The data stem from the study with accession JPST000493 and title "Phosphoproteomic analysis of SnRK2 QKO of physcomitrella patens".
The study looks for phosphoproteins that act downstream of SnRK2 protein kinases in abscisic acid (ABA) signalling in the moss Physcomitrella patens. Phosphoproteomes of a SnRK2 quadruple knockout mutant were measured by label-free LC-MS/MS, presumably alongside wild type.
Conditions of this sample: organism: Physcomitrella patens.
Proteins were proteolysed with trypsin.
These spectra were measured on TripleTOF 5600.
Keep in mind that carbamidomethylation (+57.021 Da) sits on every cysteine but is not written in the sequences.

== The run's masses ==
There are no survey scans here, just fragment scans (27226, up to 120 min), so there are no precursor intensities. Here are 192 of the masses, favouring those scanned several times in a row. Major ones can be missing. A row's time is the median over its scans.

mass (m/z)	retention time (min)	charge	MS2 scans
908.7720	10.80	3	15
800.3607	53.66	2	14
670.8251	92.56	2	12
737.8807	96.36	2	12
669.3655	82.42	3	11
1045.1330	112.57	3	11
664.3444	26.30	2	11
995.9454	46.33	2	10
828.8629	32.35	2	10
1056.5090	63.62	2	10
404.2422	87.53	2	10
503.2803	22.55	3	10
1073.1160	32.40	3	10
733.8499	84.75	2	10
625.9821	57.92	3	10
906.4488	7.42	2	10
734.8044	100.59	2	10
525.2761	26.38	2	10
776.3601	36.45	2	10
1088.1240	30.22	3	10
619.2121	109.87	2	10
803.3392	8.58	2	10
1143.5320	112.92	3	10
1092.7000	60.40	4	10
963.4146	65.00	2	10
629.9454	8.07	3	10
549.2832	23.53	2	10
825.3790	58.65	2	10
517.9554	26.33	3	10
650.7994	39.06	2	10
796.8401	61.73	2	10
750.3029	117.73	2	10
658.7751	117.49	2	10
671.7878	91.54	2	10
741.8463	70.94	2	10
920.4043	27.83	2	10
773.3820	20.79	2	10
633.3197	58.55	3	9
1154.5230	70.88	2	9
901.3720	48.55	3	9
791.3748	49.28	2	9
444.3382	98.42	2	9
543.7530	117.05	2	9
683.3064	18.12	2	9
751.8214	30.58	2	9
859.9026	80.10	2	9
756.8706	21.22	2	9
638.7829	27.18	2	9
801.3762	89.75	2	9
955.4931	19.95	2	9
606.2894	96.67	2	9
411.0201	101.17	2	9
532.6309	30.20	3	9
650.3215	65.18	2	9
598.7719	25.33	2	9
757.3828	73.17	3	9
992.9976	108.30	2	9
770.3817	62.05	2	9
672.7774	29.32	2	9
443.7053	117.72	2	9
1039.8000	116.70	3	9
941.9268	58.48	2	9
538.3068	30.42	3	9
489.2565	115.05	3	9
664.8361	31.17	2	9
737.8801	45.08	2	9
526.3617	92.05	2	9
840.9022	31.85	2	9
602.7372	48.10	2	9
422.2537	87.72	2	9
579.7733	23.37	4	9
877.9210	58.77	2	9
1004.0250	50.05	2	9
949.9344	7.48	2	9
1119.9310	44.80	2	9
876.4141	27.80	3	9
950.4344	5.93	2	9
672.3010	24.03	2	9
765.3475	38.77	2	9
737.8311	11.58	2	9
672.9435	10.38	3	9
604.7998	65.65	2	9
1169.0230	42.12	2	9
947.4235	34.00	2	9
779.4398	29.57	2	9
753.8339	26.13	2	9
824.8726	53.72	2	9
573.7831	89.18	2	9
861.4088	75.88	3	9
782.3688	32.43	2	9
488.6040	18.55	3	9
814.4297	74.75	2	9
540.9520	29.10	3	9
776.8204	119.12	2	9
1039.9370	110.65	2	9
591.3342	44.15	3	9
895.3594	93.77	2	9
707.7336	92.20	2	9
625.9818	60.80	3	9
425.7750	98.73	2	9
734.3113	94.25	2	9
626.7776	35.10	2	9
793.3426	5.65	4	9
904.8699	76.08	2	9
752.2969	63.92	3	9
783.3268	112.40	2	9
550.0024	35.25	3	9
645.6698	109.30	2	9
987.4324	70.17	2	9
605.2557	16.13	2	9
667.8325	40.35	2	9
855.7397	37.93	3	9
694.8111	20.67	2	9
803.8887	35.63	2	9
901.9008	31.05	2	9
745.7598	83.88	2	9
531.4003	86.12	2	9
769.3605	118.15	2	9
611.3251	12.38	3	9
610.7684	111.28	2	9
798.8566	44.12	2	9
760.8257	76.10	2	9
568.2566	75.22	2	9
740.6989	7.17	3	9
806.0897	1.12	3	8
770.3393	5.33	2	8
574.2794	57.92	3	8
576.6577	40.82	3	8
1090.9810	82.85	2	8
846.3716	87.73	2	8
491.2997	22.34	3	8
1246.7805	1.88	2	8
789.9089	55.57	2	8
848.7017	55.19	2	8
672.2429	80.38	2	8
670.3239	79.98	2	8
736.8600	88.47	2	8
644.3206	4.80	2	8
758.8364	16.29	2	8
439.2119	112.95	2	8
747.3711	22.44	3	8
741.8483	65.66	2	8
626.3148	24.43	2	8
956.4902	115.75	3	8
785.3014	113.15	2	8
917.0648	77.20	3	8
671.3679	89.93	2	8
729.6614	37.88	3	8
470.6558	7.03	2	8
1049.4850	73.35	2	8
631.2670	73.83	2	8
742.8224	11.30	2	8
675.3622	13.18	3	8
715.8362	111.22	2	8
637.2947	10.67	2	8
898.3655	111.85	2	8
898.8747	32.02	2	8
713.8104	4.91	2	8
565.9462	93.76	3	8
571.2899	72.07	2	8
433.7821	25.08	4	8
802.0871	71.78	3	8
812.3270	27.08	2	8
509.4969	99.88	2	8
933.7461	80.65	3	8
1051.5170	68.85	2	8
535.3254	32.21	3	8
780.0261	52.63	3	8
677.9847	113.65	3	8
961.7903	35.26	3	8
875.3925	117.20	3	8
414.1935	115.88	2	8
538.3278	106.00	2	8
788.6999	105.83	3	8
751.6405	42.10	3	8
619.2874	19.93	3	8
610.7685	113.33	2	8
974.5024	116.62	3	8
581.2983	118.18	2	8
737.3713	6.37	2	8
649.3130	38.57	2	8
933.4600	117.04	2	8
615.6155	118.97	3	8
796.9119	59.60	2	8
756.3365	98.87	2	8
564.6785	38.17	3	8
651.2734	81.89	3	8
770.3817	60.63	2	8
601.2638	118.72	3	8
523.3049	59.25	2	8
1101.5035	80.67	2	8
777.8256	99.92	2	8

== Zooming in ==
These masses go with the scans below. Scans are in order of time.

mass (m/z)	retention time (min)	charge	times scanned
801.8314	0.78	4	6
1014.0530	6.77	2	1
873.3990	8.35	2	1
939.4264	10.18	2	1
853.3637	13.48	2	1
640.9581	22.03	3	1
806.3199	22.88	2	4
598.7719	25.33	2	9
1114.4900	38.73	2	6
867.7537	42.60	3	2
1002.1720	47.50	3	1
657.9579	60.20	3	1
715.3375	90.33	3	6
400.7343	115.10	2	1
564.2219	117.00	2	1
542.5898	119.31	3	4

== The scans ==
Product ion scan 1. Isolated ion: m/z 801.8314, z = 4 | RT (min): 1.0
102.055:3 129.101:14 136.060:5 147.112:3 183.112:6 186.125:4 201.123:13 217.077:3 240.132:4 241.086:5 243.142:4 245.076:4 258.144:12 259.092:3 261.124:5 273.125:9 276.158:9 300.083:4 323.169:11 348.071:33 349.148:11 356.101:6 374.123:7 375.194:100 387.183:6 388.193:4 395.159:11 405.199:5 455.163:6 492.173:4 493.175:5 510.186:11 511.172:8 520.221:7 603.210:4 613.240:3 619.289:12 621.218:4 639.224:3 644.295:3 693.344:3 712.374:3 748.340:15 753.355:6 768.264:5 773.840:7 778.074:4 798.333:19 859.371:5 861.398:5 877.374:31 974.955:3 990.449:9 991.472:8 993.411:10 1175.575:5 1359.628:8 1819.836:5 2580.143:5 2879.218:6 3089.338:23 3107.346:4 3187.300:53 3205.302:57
Candidate: SQDSDLKQYWM[Oxidation]PDSQCKECYDCSEK isolated at M+1
Confidence in the match: 0.15
Also possible: QFNPCNCKIGCGKECPCLLNGTCCEK (confidence 0.10)
Peak annotations (top candidate): imm(E) at 102.06, y1-H2O at 129.10, y1 at 147.11, y2-H2O at 258.14, y2 at 276.16, y5-NH3 at 621.22, b12++ at 748.34, b16++ at 993.41

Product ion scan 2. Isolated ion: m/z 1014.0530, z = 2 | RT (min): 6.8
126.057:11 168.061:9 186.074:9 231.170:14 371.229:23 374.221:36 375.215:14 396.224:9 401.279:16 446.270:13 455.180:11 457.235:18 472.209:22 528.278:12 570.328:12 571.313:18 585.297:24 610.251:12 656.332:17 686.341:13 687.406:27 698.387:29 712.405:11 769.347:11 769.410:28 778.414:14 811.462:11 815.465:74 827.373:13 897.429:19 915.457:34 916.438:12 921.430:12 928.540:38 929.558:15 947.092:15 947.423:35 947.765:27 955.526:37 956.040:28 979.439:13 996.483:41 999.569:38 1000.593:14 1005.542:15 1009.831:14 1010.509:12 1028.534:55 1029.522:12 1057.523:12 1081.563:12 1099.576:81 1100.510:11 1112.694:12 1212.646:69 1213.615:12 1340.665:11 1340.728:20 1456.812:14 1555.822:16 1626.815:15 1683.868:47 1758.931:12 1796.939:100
Candidate: GVITAEDTQLAIQSGAAGIIV
Confidence in the match: 0.99
Peak annotations: y2 at 231.17, b4 at 371.23, y4 at 401.28, b6 at 571.31, b7 at 686.34, y8 at 687.41, y9 at 815.47, b9-H2O at 897.43, b9 at 915.46, y10 at 928.54, y11 at 999.57, parent-NH3++ at 1005.54, b10-H2O at 1010.51, b10 at 1028.53, b11-H2O at 1081.56, b11 at 1099.58, y12 at 1112.69, b12 at 1212.65, b13 at 1340.73, y15 at 1456.81, b16 at 1555.82, b17 at 1626.82, b18 at 1683.87, b19 at 1796.94

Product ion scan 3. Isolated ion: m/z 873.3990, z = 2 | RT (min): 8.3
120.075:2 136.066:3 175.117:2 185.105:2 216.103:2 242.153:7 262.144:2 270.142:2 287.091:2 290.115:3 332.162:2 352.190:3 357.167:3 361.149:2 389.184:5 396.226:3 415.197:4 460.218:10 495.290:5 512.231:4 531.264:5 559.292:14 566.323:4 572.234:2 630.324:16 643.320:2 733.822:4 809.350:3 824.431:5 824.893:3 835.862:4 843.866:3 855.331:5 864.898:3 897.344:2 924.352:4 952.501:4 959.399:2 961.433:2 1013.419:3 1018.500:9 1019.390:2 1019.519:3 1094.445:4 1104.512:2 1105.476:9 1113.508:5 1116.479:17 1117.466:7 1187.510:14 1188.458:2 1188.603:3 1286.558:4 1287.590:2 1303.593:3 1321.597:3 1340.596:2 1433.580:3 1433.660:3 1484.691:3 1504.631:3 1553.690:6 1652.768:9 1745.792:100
Candidate: AVAAM[Oxidation]VAPRS[Phospho]PSSYSVG
Confidence in the match: 0.90
Also possible: AVAAM[Oxidation]VAPRSPS[Phospho]SYSVG (confidence 0.05)
Peak annotations (top candidate): b3 at 242.15, y3 at 262.14, internal AAM[Oxidation] at 290.12, internal VAAM[Oxidation] at 389.18, b5-CH4SO at 396.23, b5 at 460.22, b6-CH4SO at 495.29, y5 at 512.23, b6 at 559.29, b7 at 630.32, b14-H2O++ at 733.82, parent-NH3++ at 864.90, b10-H3PO4 at 952.50, y10-H3PO4 at 1018.50, y10 at 1116.48, y11 at 1187.51, y12-H3PO4 at 1188.60, y12 at 1286.56, b13-H2O at 1303.59, b13 at 1321.60, y14 at 1504.63, b15-H2O at 1553.69, b16-H2O at 1652.77, parent at 1745.79

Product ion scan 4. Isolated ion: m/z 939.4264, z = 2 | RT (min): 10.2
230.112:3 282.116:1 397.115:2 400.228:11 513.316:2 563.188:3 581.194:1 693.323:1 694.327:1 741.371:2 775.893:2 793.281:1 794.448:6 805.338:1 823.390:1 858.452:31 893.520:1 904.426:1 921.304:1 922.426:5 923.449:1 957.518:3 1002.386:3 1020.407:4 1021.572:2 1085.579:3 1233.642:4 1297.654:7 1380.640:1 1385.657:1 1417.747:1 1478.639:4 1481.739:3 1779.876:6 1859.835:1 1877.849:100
Candidate: TQS[Phospho]PSPDQVPTM[Oxidation]IPQR
Confidence in the match: 0.98
Peak annotations: b2 at 230.11, b3 at 397.12, y3 at 400.23, y4 at 513.32, b5-H2O at 563.19, b5 at 581.19, y13++ at 741.37, y14-H3PO4++ at 775.89, b7 at 793.28, y7-CH4SO at 794.45, y7 at 858.45, y8-CH4SO at 893.52, b9-H3PO4 at 922.43, y8 at 957.52, b9-H2O at 1002.39, b9 at 1020.41, y9 at 1085.58, y11 at 1297.65, b13-H3PO4 at 1380.64, y13-CH4SO at 1417.75, b13 at 1478.64, y13 at 1481.74, parent at 1877.85

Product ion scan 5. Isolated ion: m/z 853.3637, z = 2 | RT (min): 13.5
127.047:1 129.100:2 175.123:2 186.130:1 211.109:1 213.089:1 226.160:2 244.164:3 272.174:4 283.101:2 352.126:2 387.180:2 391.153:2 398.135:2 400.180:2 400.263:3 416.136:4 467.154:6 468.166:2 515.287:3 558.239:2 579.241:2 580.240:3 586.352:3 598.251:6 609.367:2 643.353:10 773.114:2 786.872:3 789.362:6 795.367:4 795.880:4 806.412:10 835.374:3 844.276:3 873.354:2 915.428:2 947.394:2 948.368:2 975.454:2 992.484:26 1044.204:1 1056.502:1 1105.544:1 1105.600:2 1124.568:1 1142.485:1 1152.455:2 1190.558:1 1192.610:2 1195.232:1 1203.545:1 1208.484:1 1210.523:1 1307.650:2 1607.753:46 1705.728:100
Candidate: S[Phospho]SGSDSIWYGADRPK
Confidence in the match: 0.70
Also possible: SSGS[Phospho]DSIWYGADRPK (confidence 0.15); SS[Phospho]GSDSIWYGADRPK (confidence 0.10)
Peak annotations (top candidate): y2 at 244.16, y3 at 400.26, b5-H3PO4 at 416.14, y4 at 515.29, y6 at 643.35, y7 at 806.41, y8-NH3 at 975.45, y8 at 992.48, y9 at 1105.60, y10 at 1192.61, b12-H3PO4 at 1208.48, y11 at 1307.65

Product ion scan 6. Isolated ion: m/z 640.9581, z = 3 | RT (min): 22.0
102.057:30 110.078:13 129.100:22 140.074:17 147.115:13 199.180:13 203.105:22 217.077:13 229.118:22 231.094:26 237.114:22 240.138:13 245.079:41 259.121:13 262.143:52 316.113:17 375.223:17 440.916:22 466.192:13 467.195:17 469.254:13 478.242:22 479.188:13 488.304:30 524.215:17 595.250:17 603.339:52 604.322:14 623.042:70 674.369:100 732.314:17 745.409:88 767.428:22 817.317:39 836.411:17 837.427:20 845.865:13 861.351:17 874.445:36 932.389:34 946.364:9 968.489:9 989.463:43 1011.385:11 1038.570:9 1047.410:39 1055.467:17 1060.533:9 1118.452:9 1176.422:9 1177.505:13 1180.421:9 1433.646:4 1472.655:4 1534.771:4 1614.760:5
Candidate: TEEKDEEADEAADLLDK
Confidence in the match: 0.99
Peak annotations: y1 at 147.12, a2 at 203.11, internal DL at 229.12, b2 at 231.09, internal DE at 245.08, y2 at 262.14, internal EAD at 316.11, y3 at 375.22, y4 at 488.30, b9++ at 524.22, y5 at 603.34, y6 at 674.37, b6 at 732.31, y7 at 745.41, b7 at 861.35, y8 at 874.45, b8 at 932.39, y9 at 989.46, b9 at 1047.41, y10 at 1060.53, y13 at 1433.65

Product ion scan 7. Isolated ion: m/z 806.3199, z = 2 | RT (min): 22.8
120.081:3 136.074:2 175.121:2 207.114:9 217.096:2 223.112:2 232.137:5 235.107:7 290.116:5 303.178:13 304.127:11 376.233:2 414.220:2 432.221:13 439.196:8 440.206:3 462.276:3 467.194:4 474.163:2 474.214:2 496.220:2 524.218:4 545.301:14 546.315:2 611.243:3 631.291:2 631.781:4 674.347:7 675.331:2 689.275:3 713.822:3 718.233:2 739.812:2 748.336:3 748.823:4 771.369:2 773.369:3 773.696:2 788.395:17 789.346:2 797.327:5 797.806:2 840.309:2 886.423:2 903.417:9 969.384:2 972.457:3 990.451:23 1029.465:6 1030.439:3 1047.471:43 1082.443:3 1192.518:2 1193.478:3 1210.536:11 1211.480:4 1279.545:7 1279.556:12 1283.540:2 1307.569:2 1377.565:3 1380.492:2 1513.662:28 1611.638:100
Candidate: SFS[Phospho]YGSDNELEAGR
Confidence in the match: 0.99
Peak annotations: imm(F) at 120.08, imm(Y) at 136.07, y1 at 175.12, a2 at 207.11, b2-H2O at 217.10, y2 at 232.14, b2 at 235.11, y3 at 303.18, b3-H3PO4 at 304.13, y4 at 432.22, b4-H3PO4 at 467.19, b5-H3PO4 at 524.22, y5 at 545.30, b6-H3PO4 at 611.24, y6 at 674.35, y12++ at 689.28, y13-H3PO4++ at 713.82, y7-NH3 at 771.37, y7 at 788.40, parent-H2O++ at 797.33, parent-NH3++ at 797.81, b8-H3PO4 at 840.31, y8 at 903.42, y9-H2O at 972.46, y9 at 990.45, y10-H2O at 1029.47, y10-NH3 at 1030.44, y10 at 1047.47, b10-H3PO4 at 1082.44, y11-H2O at 1192.52, y11 at 1210.54, b11-H3PO4 at 1211.48, y12-H3PO4 at 1279.56, b12 at 1380.49, parent at 1611.64

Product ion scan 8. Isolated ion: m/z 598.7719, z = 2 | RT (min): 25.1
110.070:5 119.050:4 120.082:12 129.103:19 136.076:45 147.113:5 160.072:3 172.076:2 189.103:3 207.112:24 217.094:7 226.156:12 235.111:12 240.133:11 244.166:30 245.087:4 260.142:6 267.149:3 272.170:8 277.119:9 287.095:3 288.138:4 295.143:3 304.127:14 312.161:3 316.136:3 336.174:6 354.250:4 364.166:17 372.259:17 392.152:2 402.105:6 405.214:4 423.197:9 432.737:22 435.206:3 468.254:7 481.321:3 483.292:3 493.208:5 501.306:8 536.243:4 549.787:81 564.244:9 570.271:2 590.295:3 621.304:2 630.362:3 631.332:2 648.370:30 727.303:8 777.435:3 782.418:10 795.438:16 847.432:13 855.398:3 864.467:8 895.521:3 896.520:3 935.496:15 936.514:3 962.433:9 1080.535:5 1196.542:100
Candidate: YAS[Phospho]FFEKPK
Confidence in the match: 0.99
Peak annotations: imm(F) at 120.08, y1-H2O at 129.10, imm(Y) at 136.08, y1 at 147.11, a2 at 207.11, b2-H2O at 217.09, y2-H2O at 226.16, b2 at 235.11, y2 at 244.17, internal FF-CO at 267.15, internal FE at 277.12, internal FF at 295.14, b3-H3PO4 at 304.13, y3-H2O at 354.25, y3 at 372.26, b3 at 402.11, internal FEK at 405.21, y7-H3PO4++ at 432.74, y8-H3PO4++ at 468.25, y4-H2O at 483.29, y4 at 501.31, parent-H3PO4++ at 549.79, y5-H2O at 630.36, y5 at 648.37, b6-H3PO4 at 727.30, y6-H2O at 777.44, y6 at 795.44, b7-H3PO4 at 855.40, y7-H3PO4 at 864.47, y8-H3PO4 at 935.50, y7 at 962.43, parent at 1196.54

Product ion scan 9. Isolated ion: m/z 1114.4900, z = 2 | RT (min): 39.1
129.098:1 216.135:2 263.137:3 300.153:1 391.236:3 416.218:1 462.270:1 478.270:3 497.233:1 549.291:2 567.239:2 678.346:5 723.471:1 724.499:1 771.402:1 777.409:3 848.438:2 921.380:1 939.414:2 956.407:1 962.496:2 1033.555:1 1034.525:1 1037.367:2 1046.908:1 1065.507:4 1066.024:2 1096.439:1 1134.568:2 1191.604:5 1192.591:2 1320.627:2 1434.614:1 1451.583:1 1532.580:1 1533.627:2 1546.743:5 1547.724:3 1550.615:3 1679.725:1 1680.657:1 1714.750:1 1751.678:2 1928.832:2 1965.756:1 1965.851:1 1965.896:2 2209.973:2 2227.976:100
Candidate: EAVTNS[Phospho]PEEGTANAVEASKPF
Confidence in the match: 0.85
Also possible: EAVT[Phospho]NSPEEGTANAVEASKPF (confidence 0.10)
Peak annotations (top candidate): y2 at 263.14, b3 at 300.15, y3 at 391.24, y4 at 478.27, b5-H2O at 497.23, y6 at 678.35, y7 at 777.41, y8 at 848.44, b9-H3PO4 at 939.41, y18-NH3++ at 956.41, y9 at 962.50, b9 at 1037.37, parent-H3PO4++ at 1065.51, y11 at 1134.57, y12 at 1191.60, y13 at 1320.63, b14 at 1451.58, b15-NH3 at 1533.63, y15 at 1546.74, b15 at 1550.62, y18 at 1928.83, b19 at 1965.85, parent at 2227.98

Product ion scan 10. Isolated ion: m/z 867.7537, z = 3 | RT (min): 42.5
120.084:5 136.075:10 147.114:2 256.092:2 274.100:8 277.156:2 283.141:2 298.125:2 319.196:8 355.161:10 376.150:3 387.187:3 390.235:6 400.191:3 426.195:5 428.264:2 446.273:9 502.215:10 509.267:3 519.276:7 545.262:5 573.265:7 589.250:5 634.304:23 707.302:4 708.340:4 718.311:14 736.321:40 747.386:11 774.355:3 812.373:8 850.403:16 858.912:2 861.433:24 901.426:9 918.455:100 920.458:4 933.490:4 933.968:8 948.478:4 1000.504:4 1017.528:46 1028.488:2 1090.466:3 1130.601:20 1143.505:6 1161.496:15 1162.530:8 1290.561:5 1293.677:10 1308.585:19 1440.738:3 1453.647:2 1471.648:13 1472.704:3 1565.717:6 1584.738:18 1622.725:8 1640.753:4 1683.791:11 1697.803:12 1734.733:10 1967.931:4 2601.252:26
Candidate: SGELDSFPEQAFYLVGNIDEATAK
Confidence in the match: 0.99
Peak annotations: imm(F) at 120.08, imm(Y) at 136.08, y1 at 147.11, b3-H2O at 256.09, b3 at 274.10, internal YL at 277.16, y3 at 319.20, internal PEQ at 355.16, b4 at 387.19, y4 at 390.24, b5 at 502.22, y10++ at 509.27, y5 at 519.28, internal PEQAF at 573.27, b6 at 589.25, y6 at 634.30, b7-H2O at 718.31, b7 at 736.32, y7 at 747.39, y8 at 861.43, y9-NH3 at 901.43, y9 at 918.46, y10-NH3 at 1000.50, y10 at 1017.53, b10 at 1090.47, y11 at 1130.60, b11-H2O at 1143.51, b11 at 1161.50, b12-H2O at 1290.56, y12 at 1293.68, b12 at 1308.59, y13 at 1440.74, b13-H2O at 1453.65, b13 at 1471.65, b14 at 1584.74, b15 at 1683.79, b18 at 1967.93, parent at 2601.25

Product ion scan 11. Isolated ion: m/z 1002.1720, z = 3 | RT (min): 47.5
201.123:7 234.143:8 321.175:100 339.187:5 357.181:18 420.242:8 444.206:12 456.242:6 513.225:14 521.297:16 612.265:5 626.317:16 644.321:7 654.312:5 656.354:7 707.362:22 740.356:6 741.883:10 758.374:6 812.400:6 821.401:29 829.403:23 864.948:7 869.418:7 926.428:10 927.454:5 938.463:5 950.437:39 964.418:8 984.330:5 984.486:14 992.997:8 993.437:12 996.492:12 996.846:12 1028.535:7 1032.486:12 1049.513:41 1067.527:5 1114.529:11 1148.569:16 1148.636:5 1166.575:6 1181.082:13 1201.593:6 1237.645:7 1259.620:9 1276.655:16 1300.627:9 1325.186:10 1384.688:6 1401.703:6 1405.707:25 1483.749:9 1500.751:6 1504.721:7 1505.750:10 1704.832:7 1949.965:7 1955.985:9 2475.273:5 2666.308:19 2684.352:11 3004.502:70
Candidate: DIQSSLNAGDLSVTVVEQVVENGETVSSK
Confidence in the match: 0.99
Peak annotations: a2 at 201.12, y2 at 234.14, y3 at 321.18, b3 at 357.18, y4 at 420.24, b4 at 444.21, internal VVEQ at 456.24, b5-H2O at 513.23, y5 at 521.30, b6-H2O at 626.32, b6 at 644.32, y7 at 707.36, b7-H2O at 740.36, b7 at 758.37, y8 at 821.40, b8 at 829.40, y9 at 950.44, parent-NH3+++ at 996.49, y10-NH3 at 1032.49, y10 at 1049.51, b11 at 1114.53, y11 at 1148.57, y23++ at 1181.08, b12 at 1201.59, y24++ at 1237.65, y12-NH3 at 1259.62, y12 at 1276.66, b13 at 1300.63, b14 at 1401.70, y13 at 1405.71, b15-NH3 at 1483.75, b15 at 1500.75, y14 at 1504.72, y16 at 1704.83, b19 at 1955.99, b26-H2O at 2666.31, b26 at 2684.35, parent at 3004.50

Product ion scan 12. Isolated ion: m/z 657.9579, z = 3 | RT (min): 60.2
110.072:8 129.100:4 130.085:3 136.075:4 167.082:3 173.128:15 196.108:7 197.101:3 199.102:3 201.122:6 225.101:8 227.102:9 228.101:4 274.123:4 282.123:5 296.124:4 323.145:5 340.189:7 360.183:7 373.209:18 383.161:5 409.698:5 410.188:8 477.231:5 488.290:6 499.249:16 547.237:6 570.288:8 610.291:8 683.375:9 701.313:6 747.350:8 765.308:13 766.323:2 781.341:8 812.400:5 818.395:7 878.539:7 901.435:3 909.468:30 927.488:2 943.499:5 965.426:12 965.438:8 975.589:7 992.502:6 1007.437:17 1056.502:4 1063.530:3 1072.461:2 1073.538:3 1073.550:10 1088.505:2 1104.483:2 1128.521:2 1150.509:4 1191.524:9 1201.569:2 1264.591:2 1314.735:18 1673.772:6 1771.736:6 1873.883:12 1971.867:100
Candidate: TVSHGQHAM[Oxidation]PELAGS[Phospho]PEK
Confidence in the match: 0.99
Peak annotations: imm(H) at 110.07, y1-H2O at 129.10, y1-NH3 at 130.09, a2 at 173.13, b2 at 201.12, internal HGQ at 323.15, y3 at 373.21, b8++ at 409.70, y5-H3PO4 at 499.25, y6-H3PO4 at 570.29, b6 at 610.29, y7-H3PO4 at 683.38, b7 at 747.35, y7 at 781.34, y8-H3PO4 at 812.40, b8 at 818.40, y9-H3PO4 at 909.47, b9 at 965.43, y9 at 1007.44, y10-H3PO4 at 1056.50, b11 at 1191.52, y12-H3PO4 at 1264.59, y16-H3PO4 at 1673.77, y16 at 1771.74

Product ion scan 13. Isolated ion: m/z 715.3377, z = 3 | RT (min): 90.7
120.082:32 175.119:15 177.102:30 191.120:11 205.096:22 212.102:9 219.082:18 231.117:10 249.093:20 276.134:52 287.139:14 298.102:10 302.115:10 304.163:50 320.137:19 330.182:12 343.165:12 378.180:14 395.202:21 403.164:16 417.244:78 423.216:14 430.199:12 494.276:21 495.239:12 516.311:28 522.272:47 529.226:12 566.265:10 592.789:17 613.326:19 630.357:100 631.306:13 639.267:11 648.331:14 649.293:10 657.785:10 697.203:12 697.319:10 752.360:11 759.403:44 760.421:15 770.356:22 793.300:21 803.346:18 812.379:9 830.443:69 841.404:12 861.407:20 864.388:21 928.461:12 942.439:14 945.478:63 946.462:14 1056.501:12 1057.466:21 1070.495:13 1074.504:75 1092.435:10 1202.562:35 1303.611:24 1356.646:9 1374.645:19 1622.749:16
Candidate: GFAFVTM[Oxidation]ATQEDAENVIER
Confidence in the match: 0.99
Peak annotations: imm(F) at 120.08, y1 at 175.12, a2 at 177.10, b2 at 205.10, internal M[Oxidation]A at 219.08, b3 at 276.13, y2-NH3 at 287.14, y2 at 304.16, y3 at 417.24, a5 at 494.28, y4 at 516.31, b5 at 522.27, y10-H2O++ at 592.79, y5-NH3 at 613.33, y5 at 630.36, y6 at 759.40, b7 at 770.36, y14-NH3++ at 803.35, y7 at 830.44, b8 at 841.40, y15++ at 861.41, b9 at 942.44, y8 at 945.48, y9-H2O at 1056.50, y9-NH3 at 1057.47, b10 at 1070.50, y9 at 1074.50, y10 at 1202.56, y11 at 1303.61, y12-H2O at 1356.65, y12 at 1374.65, y14 at 1622.75

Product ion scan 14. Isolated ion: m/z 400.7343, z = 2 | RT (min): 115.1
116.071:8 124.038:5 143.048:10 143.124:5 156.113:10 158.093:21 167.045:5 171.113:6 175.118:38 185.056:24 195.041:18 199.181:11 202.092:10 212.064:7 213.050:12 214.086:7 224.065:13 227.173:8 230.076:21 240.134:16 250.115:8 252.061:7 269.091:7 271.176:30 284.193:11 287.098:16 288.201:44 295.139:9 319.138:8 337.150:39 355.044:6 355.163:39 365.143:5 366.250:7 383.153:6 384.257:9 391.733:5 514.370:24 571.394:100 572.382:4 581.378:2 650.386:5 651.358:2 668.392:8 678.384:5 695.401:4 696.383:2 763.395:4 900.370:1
Candidate: NDGIILR
Confidence in the match: 0.45
Also possible: NDGILLR (confidence 0.45)
Peak annotations (top candidate): y1-NH3 at 158.09, internal GI at 171.11, y1 at 175.12, internal II-CO at 199.18, b2-H2O at 212.06, b2-NH3 at 213.05, internal II at 227.17, b2 at 230.08, y2-NH3 at 271.18, b3 at 287.10, y2 at 288.20, b4-NH3 at 383.15, y3-NH3 at 384.26, parent-H2O++ at 391.73, y4 at 514.37, y5 at 571.39

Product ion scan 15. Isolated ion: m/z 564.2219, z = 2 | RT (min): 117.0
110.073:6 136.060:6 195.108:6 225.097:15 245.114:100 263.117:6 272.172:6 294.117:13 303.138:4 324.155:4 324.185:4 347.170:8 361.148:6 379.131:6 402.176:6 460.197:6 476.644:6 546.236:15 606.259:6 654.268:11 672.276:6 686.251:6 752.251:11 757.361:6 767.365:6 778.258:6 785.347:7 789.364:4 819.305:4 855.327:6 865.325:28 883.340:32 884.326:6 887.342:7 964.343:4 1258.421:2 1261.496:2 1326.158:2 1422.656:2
Candidate: SHS[Phospho]FSGSIPE
Confidence in the match: 0.45
Also possible: SHSFSGS[Phospho]IPE (confidence 0.15); SHSFS[Phospho]GSIPE (confidence 0.05)
Peak annotations (top candidate): imm(H) at 110.07, b2 at 225.10, y2 at 245.11, b3-H3PO4 at 294.12, b7-H3PO4 at 672.28, b7-H2O at 752.25, b8-H3PO4 at 785.35, b8-H2O at 865.33, b8 at 883.34

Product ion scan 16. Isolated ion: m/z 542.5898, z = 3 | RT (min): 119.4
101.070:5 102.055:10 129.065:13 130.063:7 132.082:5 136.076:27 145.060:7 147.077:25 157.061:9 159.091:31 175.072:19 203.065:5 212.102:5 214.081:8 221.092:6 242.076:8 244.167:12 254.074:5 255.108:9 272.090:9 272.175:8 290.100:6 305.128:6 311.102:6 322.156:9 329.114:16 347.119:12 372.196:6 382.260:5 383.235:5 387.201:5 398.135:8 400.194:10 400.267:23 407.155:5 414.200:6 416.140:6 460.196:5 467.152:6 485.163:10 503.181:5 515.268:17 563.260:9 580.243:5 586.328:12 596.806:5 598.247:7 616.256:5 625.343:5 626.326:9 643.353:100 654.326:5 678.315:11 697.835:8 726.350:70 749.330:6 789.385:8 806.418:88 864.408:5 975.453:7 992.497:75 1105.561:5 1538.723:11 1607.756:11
Candidate: SSGSDSIWYGADRPK
Confidence in the match: 0.99
Peak annotations: internal GA-CO at 101.07, internal GA at 129.07, imm(Y) at 136.08, internal SG at 145.06, a2 at 147.08, b2-H2O at 157.06, imm(W) at 159.09, b2 at 175.07, internal SD at 203.07, b3-H2O at 214.08, internal YG at 221.09, y2 at 244.17, internal SDS-H2O at 272.09, internal SDS at 290.10, internal SGSD at 347.12, y3-H2O at 382.26, y3-NH3 at 383.24, internal SIW at 387.20, internal GADR at 400.19, y3 at 400.27, internal YGAD at 407.16, b5-H2O at 416.14, y5 at 586.33, y10++ at 596.81, b7-H2O at 616.26, y6-H2O at 625.34, y6-NH3 at 626.33, y6 at 643.35, y11++ at 654.33, y12++ at 697.84, y13++ at 726.35, y7-NH3 at 789.39, y7 at 806.42, y8 at 992.50, y14 at 1538.72

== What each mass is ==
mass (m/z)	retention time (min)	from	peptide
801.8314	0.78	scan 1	SQDSDLKQYWM[Oxidation]PDSQCKECYDCSEK isolated at M+1 (only a guess)
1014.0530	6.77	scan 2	GVITAEDTQLAIQSGAAGIIV
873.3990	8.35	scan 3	AVAAM[Oxidation]VAPRS[Phospho]PSSYSVG (site uncertain)
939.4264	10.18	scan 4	TQS[Phospho]PSPDQVPTM[Oxidation]IPQR
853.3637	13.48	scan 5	S[Phospho]SGSDSIWYGADRPK (site uncertain)
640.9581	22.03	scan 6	TEEKDEEADEAADLLDK
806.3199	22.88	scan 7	SFS[Phospho]YGSDNELEAGR
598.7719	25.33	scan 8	YAS[Phospho]FFEKPK
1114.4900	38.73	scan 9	EAVTNS[Phospho]PEEGTANAVEASKPF (site uncertain)
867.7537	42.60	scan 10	SGELDSFPEQAFYLVGNIDEATAK
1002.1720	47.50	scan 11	DIQSSLNAGDLSVTVVEQVVENGETVSSK
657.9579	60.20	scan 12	TVSHGQHAM[Oxidation]PELAGS[Phospho]PEK
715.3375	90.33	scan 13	GFAFVTM[Oxidation]ATQEDAENVIER
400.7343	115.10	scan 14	NDGIILR (I or L uncertain)
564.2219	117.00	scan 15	SHS[Phospho]FSGSIPE (only a guess)
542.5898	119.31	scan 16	SSGSDSIWYGADRPK